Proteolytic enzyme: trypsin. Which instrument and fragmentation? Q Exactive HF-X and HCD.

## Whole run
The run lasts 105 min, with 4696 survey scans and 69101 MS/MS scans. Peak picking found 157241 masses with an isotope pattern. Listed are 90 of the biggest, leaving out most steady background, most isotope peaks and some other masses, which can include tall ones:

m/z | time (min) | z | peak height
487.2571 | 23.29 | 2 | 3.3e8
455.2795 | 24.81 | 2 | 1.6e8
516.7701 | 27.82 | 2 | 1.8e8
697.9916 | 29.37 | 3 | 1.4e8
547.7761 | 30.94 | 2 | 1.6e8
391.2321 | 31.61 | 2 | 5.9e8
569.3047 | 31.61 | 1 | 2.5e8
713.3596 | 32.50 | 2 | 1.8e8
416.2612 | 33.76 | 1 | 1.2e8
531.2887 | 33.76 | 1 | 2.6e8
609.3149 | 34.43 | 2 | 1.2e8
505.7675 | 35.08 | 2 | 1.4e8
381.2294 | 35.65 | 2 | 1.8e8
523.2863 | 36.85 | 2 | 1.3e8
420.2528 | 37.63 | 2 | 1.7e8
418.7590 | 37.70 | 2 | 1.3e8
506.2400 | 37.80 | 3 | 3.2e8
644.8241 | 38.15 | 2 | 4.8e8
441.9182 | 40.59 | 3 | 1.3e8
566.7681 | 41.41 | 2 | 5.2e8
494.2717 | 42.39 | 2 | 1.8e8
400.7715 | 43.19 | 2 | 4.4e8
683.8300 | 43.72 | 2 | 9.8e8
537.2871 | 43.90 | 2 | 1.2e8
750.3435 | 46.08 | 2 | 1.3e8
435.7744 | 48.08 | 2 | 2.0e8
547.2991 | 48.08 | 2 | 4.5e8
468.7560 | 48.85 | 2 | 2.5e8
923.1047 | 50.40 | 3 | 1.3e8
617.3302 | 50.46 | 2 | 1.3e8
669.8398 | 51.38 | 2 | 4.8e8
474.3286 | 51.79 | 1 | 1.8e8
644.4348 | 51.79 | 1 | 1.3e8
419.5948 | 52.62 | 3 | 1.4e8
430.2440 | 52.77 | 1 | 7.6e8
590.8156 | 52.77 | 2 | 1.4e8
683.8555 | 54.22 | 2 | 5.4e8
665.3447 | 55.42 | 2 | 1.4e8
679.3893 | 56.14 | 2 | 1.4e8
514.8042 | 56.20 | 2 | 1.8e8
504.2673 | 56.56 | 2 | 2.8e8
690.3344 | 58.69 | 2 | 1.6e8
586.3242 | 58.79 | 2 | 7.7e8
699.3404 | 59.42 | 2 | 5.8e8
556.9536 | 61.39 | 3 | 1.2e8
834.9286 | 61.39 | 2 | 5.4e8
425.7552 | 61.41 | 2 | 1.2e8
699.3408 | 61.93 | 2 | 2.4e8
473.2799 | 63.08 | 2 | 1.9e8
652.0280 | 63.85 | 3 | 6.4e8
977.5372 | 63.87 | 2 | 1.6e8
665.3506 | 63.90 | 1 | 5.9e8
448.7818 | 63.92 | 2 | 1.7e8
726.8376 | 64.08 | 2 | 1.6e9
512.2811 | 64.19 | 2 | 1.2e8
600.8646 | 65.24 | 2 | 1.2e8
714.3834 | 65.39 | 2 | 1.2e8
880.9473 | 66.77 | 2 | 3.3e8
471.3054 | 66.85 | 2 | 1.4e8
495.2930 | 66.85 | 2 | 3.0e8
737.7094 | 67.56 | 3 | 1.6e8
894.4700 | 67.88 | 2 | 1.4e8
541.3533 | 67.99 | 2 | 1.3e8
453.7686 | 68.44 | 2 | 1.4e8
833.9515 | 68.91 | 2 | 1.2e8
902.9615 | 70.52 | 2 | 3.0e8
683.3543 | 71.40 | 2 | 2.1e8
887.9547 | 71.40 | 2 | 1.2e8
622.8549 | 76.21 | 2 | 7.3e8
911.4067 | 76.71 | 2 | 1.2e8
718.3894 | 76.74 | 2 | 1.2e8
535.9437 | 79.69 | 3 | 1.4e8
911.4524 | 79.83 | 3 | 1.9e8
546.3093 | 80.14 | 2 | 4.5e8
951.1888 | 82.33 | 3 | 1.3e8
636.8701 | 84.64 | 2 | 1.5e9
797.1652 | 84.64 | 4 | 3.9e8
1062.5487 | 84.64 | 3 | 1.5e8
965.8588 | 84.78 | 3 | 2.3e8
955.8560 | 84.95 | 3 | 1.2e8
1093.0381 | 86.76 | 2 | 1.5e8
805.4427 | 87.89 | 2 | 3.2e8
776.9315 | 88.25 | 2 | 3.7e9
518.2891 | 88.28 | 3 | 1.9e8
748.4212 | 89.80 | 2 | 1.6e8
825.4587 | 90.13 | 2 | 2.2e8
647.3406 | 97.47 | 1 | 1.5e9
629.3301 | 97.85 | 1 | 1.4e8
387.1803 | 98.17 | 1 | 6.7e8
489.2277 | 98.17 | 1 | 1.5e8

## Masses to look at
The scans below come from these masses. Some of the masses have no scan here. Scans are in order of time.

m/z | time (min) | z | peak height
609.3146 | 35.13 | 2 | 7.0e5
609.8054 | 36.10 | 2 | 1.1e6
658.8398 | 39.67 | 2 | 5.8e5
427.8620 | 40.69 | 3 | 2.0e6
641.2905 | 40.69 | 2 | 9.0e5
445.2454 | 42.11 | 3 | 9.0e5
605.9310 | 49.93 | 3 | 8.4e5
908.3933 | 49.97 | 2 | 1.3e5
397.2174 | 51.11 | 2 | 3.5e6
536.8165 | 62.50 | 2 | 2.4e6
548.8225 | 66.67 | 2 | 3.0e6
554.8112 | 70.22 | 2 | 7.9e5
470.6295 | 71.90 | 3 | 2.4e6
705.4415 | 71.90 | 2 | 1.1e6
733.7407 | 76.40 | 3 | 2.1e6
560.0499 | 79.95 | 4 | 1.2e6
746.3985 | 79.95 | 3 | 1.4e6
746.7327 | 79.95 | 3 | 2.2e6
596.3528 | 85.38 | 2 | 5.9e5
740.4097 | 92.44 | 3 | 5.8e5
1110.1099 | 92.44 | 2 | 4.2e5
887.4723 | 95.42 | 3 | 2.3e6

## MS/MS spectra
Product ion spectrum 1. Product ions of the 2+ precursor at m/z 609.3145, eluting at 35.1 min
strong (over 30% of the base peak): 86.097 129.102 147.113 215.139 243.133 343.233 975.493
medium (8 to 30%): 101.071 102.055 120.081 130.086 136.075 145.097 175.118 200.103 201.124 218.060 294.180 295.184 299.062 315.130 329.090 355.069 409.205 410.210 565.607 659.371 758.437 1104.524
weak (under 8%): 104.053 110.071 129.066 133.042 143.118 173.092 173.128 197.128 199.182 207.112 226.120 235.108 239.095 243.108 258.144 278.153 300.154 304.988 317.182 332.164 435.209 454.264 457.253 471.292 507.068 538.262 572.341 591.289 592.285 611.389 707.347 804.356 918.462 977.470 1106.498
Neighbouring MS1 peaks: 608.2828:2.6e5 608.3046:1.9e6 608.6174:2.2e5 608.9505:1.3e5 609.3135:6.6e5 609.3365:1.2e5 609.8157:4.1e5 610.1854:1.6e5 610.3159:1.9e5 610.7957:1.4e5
Ranked matches:
1) IEGC[Carbamidomethyl]VSTQPVK (almost certain)
Peaks accounted for: {"86.097": "L/I immonium", "101.071": "Q immonium", "102.055": "E immonium", "129.102": "y1-H2O", "130.086": "y1-NH3", "133.042": "C(cam) immonium", "147.113": "y1", "197.128": "internal-PV", "215.139": "a2", "218.060": "internal-GC[Carbamidomethyl]", "226.120": "internal-QP", "243.133": "b2", "300.154": "b3", "343.233": "y3", "454.264": "y4-NH3", "471.292": "y4", "572.341": "y5", "659.371": "y6", "758.437": "y7", "918.462": "y8", "975.493": "y9", "1104.524": "y10"}

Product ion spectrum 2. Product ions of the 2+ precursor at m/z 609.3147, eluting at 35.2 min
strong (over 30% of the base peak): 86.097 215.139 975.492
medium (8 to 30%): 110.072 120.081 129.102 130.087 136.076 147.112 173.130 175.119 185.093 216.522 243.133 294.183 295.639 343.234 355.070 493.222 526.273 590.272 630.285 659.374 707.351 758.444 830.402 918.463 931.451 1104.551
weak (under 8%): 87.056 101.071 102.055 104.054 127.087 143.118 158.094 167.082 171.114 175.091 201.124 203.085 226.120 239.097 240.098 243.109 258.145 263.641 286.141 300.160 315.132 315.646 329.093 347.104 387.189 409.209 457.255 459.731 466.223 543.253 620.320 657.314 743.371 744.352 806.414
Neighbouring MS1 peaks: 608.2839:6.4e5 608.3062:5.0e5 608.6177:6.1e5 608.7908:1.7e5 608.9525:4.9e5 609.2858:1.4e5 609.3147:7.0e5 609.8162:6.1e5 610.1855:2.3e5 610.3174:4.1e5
Same precursor as scan 1 and at about the same time. Shared peaks include scan 1's b2, b3, y1, y3, y6, y7, y8 and y9.
Ranked matches:
1) IEGC[Carbamidomethyl]VSTQPVK (almost certain)
Peaks accounted for: {"86.097": "L/I immonium", "101.071": "Q immonium", "102.055": "E immonium", "129.102": "y1-H2O", "130.087": "y1-NH3", "147.112": "y1", "215.139": "a2", "226.120": "internal-QP", "243.133": "b2", "300.160": "b3", "329.093": "internal-EGC[Carbamidomethyl]-H2O", "343.234": "y3", "347.104": "internal-EGC[Carbamidomethyl]", "459.731": "y8++", "659.374": "y6", "758.444": "y7", "918.463": "y8", "975.492": "y9", "1104.551": "y10"}

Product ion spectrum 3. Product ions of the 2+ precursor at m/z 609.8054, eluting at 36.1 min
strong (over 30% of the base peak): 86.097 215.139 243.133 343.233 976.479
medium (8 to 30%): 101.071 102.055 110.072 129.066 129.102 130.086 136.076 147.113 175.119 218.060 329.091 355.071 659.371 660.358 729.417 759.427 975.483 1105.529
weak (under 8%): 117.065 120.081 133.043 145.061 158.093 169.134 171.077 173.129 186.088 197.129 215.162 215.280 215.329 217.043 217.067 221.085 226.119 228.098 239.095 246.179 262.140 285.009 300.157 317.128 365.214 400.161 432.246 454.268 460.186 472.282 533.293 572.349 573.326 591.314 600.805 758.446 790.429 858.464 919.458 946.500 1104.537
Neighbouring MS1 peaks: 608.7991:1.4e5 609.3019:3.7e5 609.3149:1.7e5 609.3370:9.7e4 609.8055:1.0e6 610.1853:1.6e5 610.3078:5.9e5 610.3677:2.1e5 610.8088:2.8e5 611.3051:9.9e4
Compared with scan 2, the neutral mass is about 0.98 Da heavier. The peaks in common include scan 2's b2, b3, y1 and y3. Shifted by that mass: that scan's y6 to 660.358, y7 to 759.427, y8 to 919.458, y9 to 976.479, y10 to 1105.529.
Ranked matches:
1) IEGC[Carbamidomethyl]VSTQ[Deamidated]PVK (almost certain)
Peaks accounted for: {"86.097": "L/I immonium", "102.055": "E immonium", "129.102": "y1-H2O", "130.086": "y1-NH3", "133.043": "C(cam) immonium", "147.113": "y1", "169.134": "internal-PV-CO", "197.129": "internal-PV", "215.139": "a2", "218.060": "internal-GC[Carbamidomethyl]", "243.133": "b2", "246.179": "y2", "300.157": "b3", "317.128": "internal-GC[Carbamidomethyl]V", "343.233": "y3", "454.268": "y4-H2O", "460.186": "b4", "472.282": "y4", "573.326": "y5", "600.805": "prec-H2O++", "660.358": "y6", "759.427": "y7", "919.458": "y8", "976.479": "y9", "1105.529": "y10"}

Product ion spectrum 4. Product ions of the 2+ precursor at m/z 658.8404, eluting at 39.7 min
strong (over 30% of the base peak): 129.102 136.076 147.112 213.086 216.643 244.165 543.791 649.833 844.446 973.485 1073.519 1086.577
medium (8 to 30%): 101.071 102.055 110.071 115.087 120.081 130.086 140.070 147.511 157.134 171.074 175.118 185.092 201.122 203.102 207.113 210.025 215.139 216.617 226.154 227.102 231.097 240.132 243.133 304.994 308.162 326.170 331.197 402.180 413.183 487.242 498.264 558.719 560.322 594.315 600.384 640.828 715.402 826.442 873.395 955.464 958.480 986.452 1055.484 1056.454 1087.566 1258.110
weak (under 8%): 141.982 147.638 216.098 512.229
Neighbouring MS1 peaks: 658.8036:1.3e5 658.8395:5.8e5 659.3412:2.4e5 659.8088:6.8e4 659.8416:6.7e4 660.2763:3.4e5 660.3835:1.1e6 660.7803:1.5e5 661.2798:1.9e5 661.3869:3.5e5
Ranked matches:
1) ETLEEDRISPK (almost certain)
Peaks accounted for: {"102.055": "a1", "129.102": "y1-H2O", "130.086": "y1-NH3", "147.112": "y1", "185.092": "internal-SP", "201.122": "internal-IS", "203.102": "a2", "213.086": "b2-H2O", "215.139": "internal-TL", "226.154": "y2-H2O", "231.097": "b2", "243.133": "internal-LE", "244.165": "y2", "326.170": "b3-H2O", "331.197": "y3", "543.791": "y9++", "594.315": "y10++", "600.384": "y5", "649.833": "prec-H2O++", "715.402": "y6", "826.442": "y7-H2O", "844.446": "y7", "873.395": "b7", "973.485": "y8", "1073.519": "b9", "1086.577": "y9"}

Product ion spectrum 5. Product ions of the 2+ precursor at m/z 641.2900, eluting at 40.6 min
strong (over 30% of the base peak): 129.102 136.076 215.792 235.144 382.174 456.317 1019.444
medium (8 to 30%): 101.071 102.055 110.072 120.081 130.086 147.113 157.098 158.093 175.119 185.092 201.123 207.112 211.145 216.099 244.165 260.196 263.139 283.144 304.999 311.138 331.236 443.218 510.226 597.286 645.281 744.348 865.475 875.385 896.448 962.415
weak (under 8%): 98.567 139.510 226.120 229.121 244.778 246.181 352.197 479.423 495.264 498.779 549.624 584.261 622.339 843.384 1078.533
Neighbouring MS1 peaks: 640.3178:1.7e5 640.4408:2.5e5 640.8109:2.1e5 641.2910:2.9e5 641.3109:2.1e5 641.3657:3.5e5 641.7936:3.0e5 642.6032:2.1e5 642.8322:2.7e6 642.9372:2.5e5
Ranked matches:
1) YVGSMVSDMHR (almost certain)
Peaks accounted for: {"110.072": "H immonium", "129.102": "internal-VG-CO", "136.076": "Y immonium", "157.098": "internal-VG", "158.093": "y1-NH3", "175.119": "y1", "235.144": "a2", "263.139": "b2", "443.218": "y3", "510.226": "y9++", "645.281": "y5", "744.348": "y6", "875.385": "y7", "962.415": "y8", "1019.444": "y9"}

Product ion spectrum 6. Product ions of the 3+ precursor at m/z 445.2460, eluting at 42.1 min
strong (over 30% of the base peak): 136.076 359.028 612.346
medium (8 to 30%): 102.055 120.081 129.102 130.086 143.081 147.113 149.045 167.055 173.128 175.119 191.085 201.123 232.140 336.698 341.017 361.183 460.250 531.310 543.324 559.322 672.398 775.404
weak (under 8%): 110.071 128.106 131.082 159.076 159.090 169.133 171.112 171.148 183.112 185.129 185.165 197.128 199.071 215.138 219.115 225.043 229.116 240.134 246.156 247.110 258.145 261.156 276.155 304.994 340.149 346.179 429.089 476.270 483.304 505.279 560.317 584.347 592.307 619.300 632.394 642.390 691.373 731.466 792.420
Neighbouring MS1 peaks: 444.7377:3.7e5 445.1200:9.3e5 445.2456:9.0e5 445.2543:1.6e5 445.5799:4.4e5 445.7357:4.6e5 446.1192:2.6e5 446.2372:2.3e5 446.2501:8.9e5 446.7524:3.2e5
Ranked matches:
1) RVLNEYVVEGR (almost certain)
Peaks accounted for: {"102.055": "E immonium", "120.081": "b2-NH3++", "136.076": "Y immonium", "175.119": "y1", "232.140": "y2", "361.183": "y3", "460.250": "y4", "483.304": "b4", "559.322": "y5", "584.347": "a5", "612.346": "b5", "775.404": "b6"}

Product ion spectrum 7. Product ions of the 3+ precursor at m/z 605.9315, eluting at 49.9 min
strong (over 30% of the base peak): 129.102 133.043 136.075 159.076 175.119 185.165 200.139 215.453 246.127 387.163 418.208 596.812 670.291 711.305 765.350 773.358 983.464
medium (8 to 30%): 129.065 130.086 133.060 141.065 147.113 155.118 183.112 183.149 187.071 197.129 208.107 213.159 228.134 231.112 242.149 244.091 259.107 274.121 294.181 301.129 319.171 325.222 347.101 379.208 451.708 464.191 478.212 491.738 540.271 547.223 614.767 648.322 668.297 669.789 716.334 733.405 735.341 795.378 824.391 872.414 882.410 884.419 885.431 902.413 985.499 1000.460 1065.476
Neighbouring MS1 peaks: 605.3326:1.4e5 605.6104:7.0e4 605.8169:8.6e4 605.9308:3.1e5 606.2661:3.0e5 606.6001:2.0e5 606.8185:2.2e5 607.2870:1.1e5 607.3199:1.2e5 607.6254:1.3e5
Ranked matches:
1) GEC[Carbamidomethyl]LQYYHPSSDGFR (almost certain)
Peaks accounted for: {"133.043": "C(cam) immonium", "136.075": "Y immonium", "159.076": "a2", "175.119": "y1", "187.071": "b2", "347.101": "b3", "379.208": "y3", "451.708": "y8++", "464.191": "internal-YYH", "614.767": "y10++", "668.297": "y6", "669.789": "y11-H2O++", "670.291": "y11-NH3++", "735.341": "y12++", "765.350": "y7", "902.413": "y8", "1065.476": "y9"}

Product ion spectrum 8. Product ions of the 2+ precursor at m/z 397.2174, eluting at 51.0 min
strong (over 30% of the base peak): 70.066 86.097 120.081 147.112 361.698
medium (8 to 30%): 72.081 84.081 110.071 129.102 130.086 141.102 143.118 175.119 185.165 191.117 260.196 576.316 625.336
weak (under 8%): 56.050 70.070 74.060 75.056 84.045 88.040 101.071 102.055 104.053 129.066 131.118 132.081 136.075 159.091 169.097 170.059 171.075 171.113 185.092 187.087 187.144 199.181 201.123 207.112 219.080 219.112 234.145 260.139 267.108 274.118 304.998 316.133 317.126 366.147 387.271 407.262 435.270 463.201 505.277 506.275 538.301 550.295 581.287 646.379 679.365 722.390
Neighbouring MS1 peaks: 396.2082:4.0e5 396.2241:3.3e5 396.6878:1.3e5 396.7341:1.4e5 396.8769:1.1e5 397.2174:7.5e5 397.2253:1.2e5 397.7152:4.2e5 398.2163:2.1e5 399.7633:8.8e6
Ranked matches:
1) APSMFLK (highly likely)
Peaks accounted for: {"70.066": "P immonium", "84.081": "K-NH3 immonium", "86.097": "L/I immonium", "104.053": "M immonium", "120.081": "F immonium", "129.102": "y1-H2O", "130.086": "y1-NH3", "141.102": "a2", "147.112": "y1", "169.097": "b2", "185.092": "internal-PS", "219.080": "internal-SM", "260.196": "y2", "316.133": "internal-PSM", "361.698": "y6++", "366.147": "internal-SMF", "407.262": "y3", "463.201": "internal-PSMF", "538.301": "y4", "625.336": "y5", "722.390": "y6"}

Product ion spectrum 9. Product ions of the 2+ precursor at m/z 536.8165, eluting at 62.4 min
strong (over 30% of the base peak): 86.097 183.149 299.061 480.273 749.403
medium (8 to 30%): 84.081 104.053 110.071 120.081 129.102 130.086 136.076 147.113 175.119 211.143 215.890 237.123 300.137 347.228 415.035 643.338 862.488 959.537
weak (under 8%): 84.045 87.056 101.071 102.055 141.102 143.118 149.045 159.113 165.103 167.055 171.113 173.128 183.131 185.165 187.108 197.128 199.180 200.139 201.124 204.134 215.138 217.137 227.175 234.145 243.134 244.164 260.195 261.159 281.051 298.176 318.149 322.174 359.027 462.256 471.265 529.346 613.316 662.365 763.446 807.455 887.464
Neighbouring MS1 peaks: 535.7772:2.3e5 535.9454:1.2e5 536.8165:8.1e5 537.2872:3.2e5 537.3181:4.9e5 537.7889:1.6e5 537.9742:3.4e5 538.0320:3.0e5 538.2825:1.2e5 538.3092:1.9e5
Ranked matches:
1) IPLSSLDLSK (almost certain)
Peaks accounted for: {"84.081": "K-NH3 immonium", "86.097": "L/I immonium", "129.102": "y1-H2O", "130.086": "y1-NH3", "147.113": "y1", "173.128": "internal-LS-CO", "183.149": "a2", "201.124": "internal-LS", "211.143": "b2", "234.145": "y2", "298.176": "internal-PLS", "347.228": "y3", "462.256": "y4", "471.265": "y9-H2O++", "480.273": "y9++", "613.316": "internal-PLSSLD", "662.365": "y6", "749.403": "y7", "862.488": "y8", "959.537": "y9"}

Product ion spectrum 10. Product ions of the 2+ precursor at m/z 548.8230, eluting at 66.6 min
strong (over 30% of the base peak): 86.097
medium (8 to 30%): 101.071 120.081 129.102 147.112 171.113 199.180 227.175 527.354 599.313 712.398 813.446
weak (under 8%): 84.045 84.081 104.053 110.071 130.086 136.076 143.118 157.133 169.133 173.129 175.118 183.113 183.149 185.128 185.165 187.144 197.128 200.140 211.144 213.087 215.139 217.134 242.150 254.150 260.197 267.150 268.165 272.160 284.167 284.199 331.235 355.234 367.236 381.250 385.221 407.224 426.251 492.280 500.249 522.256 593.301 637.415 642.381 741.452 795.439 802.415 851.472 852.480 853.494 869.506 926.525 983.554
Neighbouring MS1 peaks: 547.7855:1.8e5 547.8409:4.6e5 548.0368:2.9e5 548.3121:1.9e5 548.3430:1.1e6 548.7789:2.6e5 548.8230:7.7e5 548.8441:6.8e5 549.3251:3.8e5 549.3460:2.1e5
Ranked matches:
1) IGLTLVDTHK (almost certain)
Peaks accounted for: {"84.081": "K-NH3 immonium", "86.097": "L/I immonium", "110.071": "H immonium", "129.102": "y1-H2O", "130.086": "y1-NH3", "143.118": "a2", "147.112": "y1", "171.113": "b2", "187.144": "internal-LT-CO", "197.128": "internal-LT-H2O", "215.139": "internal-LT", "254.150": "internal-GLT-H2O", "267.150": "y2-NH3", "272.160": "internal-GLT", "284.167": "y2", "284.199": "b3", "367.236": "b4-H2O", "385.221": "y3", "407.224": "y7++", "492.280": "y9++", "500.249": "y4", "599.313": "y5", "712.398": "y6", "795.439": "y7-H2O", "813.446": "y7", "926.525": "y8", "983.554": "y9"}

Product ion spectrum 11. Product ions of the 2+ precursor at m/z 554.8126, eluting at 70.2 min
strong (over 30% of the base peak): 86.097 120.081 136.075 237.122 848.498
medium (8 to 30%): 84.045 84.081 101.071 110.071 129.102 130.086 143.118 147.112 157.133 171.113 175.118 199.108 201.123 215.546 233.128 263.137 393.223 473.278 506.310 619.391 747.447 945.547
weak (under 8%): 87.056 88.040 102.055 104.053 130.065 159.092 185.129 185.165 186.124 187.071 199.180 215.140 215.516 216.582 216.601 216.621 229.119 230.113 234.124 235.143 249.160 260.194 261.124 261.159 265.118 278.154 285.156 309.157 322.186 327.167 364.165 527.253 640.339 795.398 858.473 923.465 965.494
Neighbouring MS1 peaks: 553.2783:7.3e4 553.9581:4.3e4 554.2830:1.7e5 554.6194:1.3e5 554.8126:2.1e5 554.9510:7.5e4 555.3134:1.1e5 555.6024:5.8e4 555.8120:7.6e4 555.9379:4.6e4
Ranked matches:
1) YPTQLLAFR (highly likely)
Peaks accounted for: {"84.045": "Q-NH3 immonium", "86.097": "L/I immonium", "101.071": "Q immonium", "120.081": "F immonium", "136.075": "Y immonium", "157.133": "internal-LA-CO", "171.113": "internal-PT-CO", "175.118": "y1", "185.129": "internal-LA", "199.108": "internal-PT", "230.113": "internal-TQ", "233.128": "a2", "261.124": "b2", "309.157": "internal-PTQ-H2O", "322.186": "y2", "327.167": "internal-PTQ", "393.223": "y3", "473.278": "y8++", "506.310": "y4", "619.391": "y5", "747.447": "y6", "848.498": "y7", "945.547": "y8"}

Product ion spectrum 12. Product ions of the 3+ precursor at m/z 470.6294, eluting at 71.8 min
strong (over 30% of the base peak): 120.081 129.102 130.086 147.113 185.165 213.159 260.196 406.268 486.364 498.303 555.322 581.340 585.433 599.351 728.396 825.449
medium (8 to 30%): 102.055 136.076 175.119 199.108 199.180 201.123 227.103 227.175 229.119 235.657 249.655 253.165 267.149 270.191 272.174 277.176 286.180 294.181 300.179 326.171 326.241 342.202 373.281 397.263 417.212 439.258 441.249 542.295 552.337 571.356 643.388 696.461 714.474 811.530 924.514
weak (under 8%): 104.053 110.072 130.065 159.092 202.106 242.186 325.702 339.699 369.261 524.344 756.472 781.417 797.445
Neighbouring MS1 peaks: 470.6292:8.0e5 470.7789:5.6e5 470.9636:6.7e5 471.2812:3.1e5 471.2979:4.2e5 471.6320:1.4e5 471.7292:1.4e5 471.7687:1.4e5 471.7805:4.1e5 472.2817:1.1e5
Ranked matches:
1) IRVETPEVLILK (almost certain)
Peaks accounted for: {"102.055": "E immonium", "129.102": "y1-H2O", "130.086": "y1-NH3", "147.113": "y1", "185.165": "internal-VL-CO", "199.108": "internal-TP", "199.180": "internal-LI-CO", "201.123": "internal-VE-CO", "213.159": "internal-VL", "227.103": "internal-PE", "227.175": "internal-LI", "229.119": "internal-VE", "242.186": "y2-H2O", "249.655": "b4++", "253.165": "b2-NH3", "260.196": "y2", "270.191": "b2", "300.179": "b5++", "326.171": "internal-PEV", "326.241": "internal-VLI", "339.699": "b6-H2O++", "342.202": "internal-EVL", "369.261": "b3", "373.281": "y3", "397.263": "y7-H2O++", "406.268": "y7++", "439.258": "internal-PEVL", "486.364": "y4", "498.303": "b4", "552.337": "internal-PEVLI", "571.356": "a5", "581.340": "b5-H2O", "585.433": "y5", "599.351": "b5", "696.461": "y6-H2O", "714.474": "y6", "797.445": "a7", "811.530": "y7", "825.449": "b7", "924.514": "b8"}

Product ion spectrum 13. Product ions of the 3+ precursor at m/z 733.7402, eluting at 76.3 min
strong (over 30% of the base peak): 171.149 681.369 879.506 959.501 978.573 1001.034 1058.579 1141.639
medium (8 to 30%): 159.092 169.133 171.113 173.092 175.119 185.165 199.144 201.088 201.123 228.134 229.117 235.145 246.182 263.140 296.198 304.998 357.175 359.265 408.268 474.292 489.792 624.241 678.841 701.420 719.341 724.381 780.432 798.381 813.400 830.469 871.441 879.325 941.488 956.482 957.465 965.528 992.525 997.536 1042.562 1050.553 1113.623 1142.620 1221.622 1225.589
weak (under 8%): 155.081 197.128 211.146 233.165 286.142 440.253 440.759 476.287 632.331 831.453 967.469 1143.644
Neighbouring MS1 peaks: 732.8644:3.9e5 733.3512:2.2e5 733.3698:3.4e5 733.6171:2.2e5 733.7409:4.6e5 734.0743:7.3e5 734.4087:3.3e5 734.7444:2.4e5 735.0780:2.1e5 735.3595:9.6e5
Ranked matches:
1) VVAGRPLADVYVEENLDLVK (almost certain)
Peaks accounted for: {"171.113": "internal-VA", "171.149": "a2", "199.144": "b2", "201.123": "internal-VE-CO", "211.146": "internal-PL", "228.134": "internal-NL", "229.117": "internal-VE", "235.145": "internal-VY-CO", "246.182": "y2", "263.140": "internal-VY", "286.142": "internal-ADV", "357.175": "internal-ENL", "359.265": "y3", "440.253": "b9++", "440.759": "b9++ isotope", "474.292": "y4", "489.792": "b10++", "701.420": "y6", "830.469": "y7", "879.506": "b9", "941.488": "y8-H2O", "959.501": "y8", "965.528": "y17++", "978.573": "b10", "992.525": "y18-NH3++", "1001.034": "y18++", "1050.553": "y19++", "1058.579": "y9", "1141.639": "b11", "1221.622": "y10"}

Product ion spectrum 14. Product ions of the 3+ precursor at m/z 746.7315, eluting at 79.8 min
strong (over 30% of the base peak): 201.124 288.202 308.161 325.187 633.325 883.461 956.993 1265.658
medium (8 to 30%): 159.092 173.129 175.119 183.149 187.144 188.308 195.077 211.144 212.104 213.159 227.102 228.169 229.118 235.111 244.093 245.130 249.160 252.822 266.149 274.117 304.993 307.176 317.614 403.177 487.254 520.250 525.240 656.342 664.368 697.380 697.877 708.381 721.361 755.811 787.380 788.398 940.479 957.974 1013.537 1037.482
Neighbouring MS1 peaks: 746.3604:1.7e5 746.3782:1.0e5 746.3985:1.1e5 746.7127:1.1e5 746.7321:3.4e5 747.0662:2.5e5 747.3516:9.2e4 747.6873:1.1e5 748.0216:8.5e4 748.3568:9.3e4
Ranked matches:
1) NPLFSWVKPEVFERPTYK via the M+1 peak (highly likely)
Peaks accounted for: {"159.092": "W immonium", "183.149": "internal-PL-CO", "195.077": "b2-NH3", "201.124": "internal-EV-CO", "211.144": "internal-PL", "212.104": "b2", "227.102": "internal-PE", "228.169": "internal-VK", "229.118": "internal-EV", "274.117": "internal-SW", "307.176": "b3-H2O", "308.161": "b3-NH3", "325.187": "b3", "520.250": "internal-FSWV", "633.325": "y10++", "664.368": "y5", "697.380": "y11++", "697.877": "y11++ isotope", "708.381": "y17+++", "883.461": "y14++", "940.479": "y7", "956.993": "y15++", "1013.537": "y16++", "1265.658": "y10"}

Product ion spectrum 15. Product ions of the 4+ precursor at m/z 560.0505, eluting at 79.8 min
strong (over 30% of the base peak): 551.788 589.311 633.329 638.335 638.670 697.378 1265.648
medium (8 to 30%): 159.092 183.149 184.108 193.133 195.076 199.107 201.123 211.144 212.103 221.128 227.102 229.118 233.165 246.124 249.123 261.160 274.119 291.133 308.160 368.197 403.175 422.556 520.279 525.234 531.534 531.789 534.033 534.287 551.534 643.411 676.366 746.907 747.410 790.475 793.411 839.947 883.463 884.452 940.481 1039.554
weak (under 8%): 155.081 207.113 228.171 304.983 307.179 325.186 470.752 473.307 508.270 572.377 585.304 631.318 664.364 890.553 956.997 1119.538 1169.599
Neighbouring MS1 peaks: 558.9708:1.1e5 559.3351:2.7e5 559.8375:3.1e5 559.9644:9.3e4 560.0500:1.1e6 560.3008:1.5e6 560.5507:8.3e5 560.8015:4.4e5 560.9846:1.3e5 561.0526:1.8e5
Ranked matches:
1) NPLFSWVKPEVFERPTYK (almost certain)
Peaks accounted for: {"159.092": "W immonium", "183.149": "internal-PL-CO", "184.108": "a2", "195.076": "b2-NH3", "199.107": "internal-PT", "201.123": "internal-EV-CO", "211.144": "internal-PL", "212.103": "b2", "227.102": "internal-PE", "228.171": "internal-VK", "229.118": "internal-EV", "233.165": "internal-LF-CO", "246.124": "y4-NH3++", "261.160": "internal-LF", "274.119": "internal-SW", "307.179": "b3-H2O", "308.160": "b3-NH3", "325.186": "b3", "422.556": "y10+++", "470.752": "y7++", "508.270": "y4", "520.279": "y8++", "531.534": "y17++++", "531.789": "y17++++ isotope", "589.311": "y14+++", "631.318": "internal-PLFSW", "633.329": "y10++", "638.335": "y15+++", "638.670": "y15+++ isotope", "697.378": "y11++", "746.907": "y12++", "747.410": "y12++ isotope", "793.411": "y6", "839.947": "y13++", "883.463": "y14++", "940.481": "y7", "956.997": "y15++", "1039.554": "y8", "1265.648": "y10"}

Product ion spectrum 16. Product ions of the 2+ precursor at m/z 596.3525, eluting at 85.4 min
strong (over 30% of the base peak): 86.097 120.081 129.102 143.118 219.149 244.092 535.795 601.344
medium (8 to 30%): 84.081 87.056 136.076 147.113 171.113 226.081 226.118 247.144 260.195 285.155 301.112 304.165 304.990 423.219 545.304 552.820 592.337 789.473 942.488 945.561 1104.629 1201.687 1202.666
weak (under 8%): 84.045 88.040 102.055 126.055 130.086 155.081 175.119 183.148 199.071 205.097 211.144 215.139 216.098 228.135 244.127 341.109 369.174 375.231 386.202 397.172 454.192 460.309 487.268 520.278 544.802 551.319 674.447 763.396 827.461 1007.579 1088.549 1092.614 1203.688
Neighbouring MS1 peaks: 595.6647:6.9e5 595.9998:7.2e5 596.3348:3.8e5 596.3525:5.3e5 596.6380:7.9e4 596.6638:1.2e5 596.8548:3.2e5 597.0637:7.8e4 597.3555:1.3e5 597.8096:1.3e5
Ranked matches:
1) VFGVDLTTLVK (almost certain)
Peaks accounted for: {"84.081": "K-NH3 immonium", "86.097": "L/I immonium", "88.040": "D immonium", "120.081": "F immonium", "129.102": "y1-H2O", "130.086": "y1-NH3", "147.113": "y1", "219.149": "a2", "247.144": "b2", "304.165": "b3", "460.309": "y4", "674.447": "y6", "789.473": "y7", "945.561": "y9"}

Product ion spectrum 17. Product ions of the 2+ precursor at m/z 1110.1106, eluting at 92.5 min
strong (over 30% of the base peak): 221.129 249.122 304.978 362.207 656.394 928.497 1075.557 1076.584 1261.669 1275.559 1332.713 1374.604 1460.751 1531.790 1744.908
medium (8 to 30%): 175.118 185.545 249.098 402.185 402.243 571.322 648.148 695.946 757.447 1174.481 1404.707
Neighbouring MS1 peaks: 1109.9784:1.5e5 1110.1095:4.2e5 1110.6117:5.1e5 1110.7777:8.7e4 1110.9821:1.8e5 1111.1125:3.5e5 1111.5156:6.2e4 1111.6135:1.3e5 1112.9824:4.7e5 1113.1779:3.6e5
Ranked matches:
1) TFLIGGVAGAASVFGNTPVDVVK (almost certain)
Peaks accounted for: {"221.129": "a2", "249.122": "b2", "362.207": "b3", "571.322": "b6-H2O", "656.394": "y6", "757.447": "y7", "928.497": "y9", "1075.557": "y10", "1261.669": "y12", "1332.713": "y13", "1460.751": "y15", "1531.790": "y16", "1744.908": "y19"}

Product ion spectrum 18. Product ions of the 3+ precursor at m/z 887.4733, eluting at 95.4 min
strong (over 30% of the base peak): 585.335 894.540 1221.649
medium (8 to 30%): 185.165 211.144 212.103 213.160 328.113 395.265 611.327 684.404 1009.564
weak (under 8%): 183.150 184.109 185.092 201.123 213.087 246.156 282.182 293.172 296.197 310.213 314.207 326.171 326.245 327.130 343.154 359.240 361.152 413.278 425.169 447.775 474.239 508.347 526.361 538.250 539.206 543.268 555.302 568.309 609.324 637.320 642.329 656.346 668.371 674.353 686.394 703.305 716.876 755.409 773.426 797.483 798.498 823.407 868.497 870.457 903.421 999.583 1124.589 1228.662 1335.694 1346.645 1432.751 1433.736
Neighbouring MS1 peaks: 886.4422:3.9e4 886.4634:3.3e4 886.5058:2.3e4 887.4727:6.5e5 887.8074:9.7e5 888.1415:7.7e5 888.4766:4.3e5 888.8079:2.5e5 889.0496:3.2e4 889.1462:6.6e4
Ranked matches:
1) VLLSIC[Carbamidomethyl]SLLNDPNPDDPLVPE[Methyl]VAR (more likely than not)
2) VLLSIC[Carbamidomethyl]SLLNDPNPDDPLVPEVAR[Methyl] (less likely)
Fragments explained for the first candidate: {"183.150": "internal-PL-CO", "184.109": "internal-PN-CO", "185.092": "internal-DP-CO", "185.165": "a2", "201.123": "internal-LS", "211.144": "internal-PL", "212.103": "internal-PN", "213.087": "internal-DP", "213.160": "b2", "246.156": "y2", "293.172": "y5++", "296.197": "internal-LLS-H2O", "310.213": "internal-PLV", "314.207": "internal-LLS", "326.171": "internal-DPL", "326.245": "b3", "327.130": "internal-NDP", "328.113": "internal-PDD", "361.152": "internal-SIC[Carbamidomethyl]", "395.265": "b4-H2O", "413.278": "b4", "425.169": "internal-PDDP", "447.775": "y8++", "474.239": "internal-LSIC[Carbamidomethyl]", "508.347": "b5-H2O", "526.361": "b5", "538.250": "internal-PDDPL", "568.309": "y5-NH3", "585.335": "y5", "611.327": "y11++", "637.320": "internal-PDDPLV", "684.404": "y6", "686.394": "b6", "716.876": "y13++", "755.409": "b7-H2O", "773.426": "b7", "797.483": "y7", "868.497": "b8-H2O", "894.540": "y8", "999.583": "b9", "1009.564": "y9", "1124.589": "y10", "1221.649": "y11", "1228.662": "b11", "1335.694": "y12", "1432.751": "y13"}

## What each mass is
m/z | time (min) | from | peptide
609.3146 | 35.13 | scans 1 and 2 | IEGC[Carbamidomethyl]VSTQPVK
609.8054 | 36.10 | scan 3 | IEGC[Carbamidomethyl]VSTQ[Deamidated]PVK
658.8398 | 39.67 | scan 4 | ETLEEDRISPK
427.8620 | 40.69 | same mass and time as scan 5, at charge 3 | YVGSMVSDMHR
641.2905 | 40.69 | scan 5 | YVGSMVSDMHR
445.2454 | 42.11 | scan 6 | RVLNEYVVEGR
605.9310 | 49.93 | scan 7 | GEC[Carbamidomethyl]LQYYHPSSDGFR
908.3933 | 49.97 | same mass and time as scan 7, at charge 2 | GEC[Carbamidomethyl]LQYYHPSSDGFR
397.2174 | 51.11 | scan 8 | APSMFLK
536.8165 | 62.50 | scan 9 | IPLSSLDLSK
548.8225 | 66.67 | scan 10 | IGLTLVDTHK
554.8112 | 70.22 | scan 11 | YPTQLLAFR
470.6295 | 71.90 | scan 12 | IRVETPEVLILK
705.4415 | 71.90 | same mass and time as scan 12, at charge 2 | IRVETPEVLILK
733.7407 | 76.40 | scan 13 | VVAGRPLADVYVEENLDLVK
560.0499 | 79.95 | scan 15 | NPLFSWVKPEVFERPTYK
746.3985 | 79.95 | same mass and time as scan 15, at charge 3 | NPLFSWVKPEVFERPTYK
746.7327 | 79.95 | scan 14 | NPLFSWVKPEVFERPTYK via the M+1 peak
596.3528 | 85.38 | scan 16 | VFGVDLTTLVK
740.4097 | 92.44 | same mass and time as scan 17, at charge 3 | TFLIGGVAGAASVFGNTPVDVVK
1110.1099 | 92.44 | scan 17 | TFLIGGVAGAASVFGNTPVDVVK
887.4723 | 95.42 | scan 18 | VLLSIC[Carbamidomethyl]SLLNDPNPDDPLVPE[Methyl]VAR (site uncertain)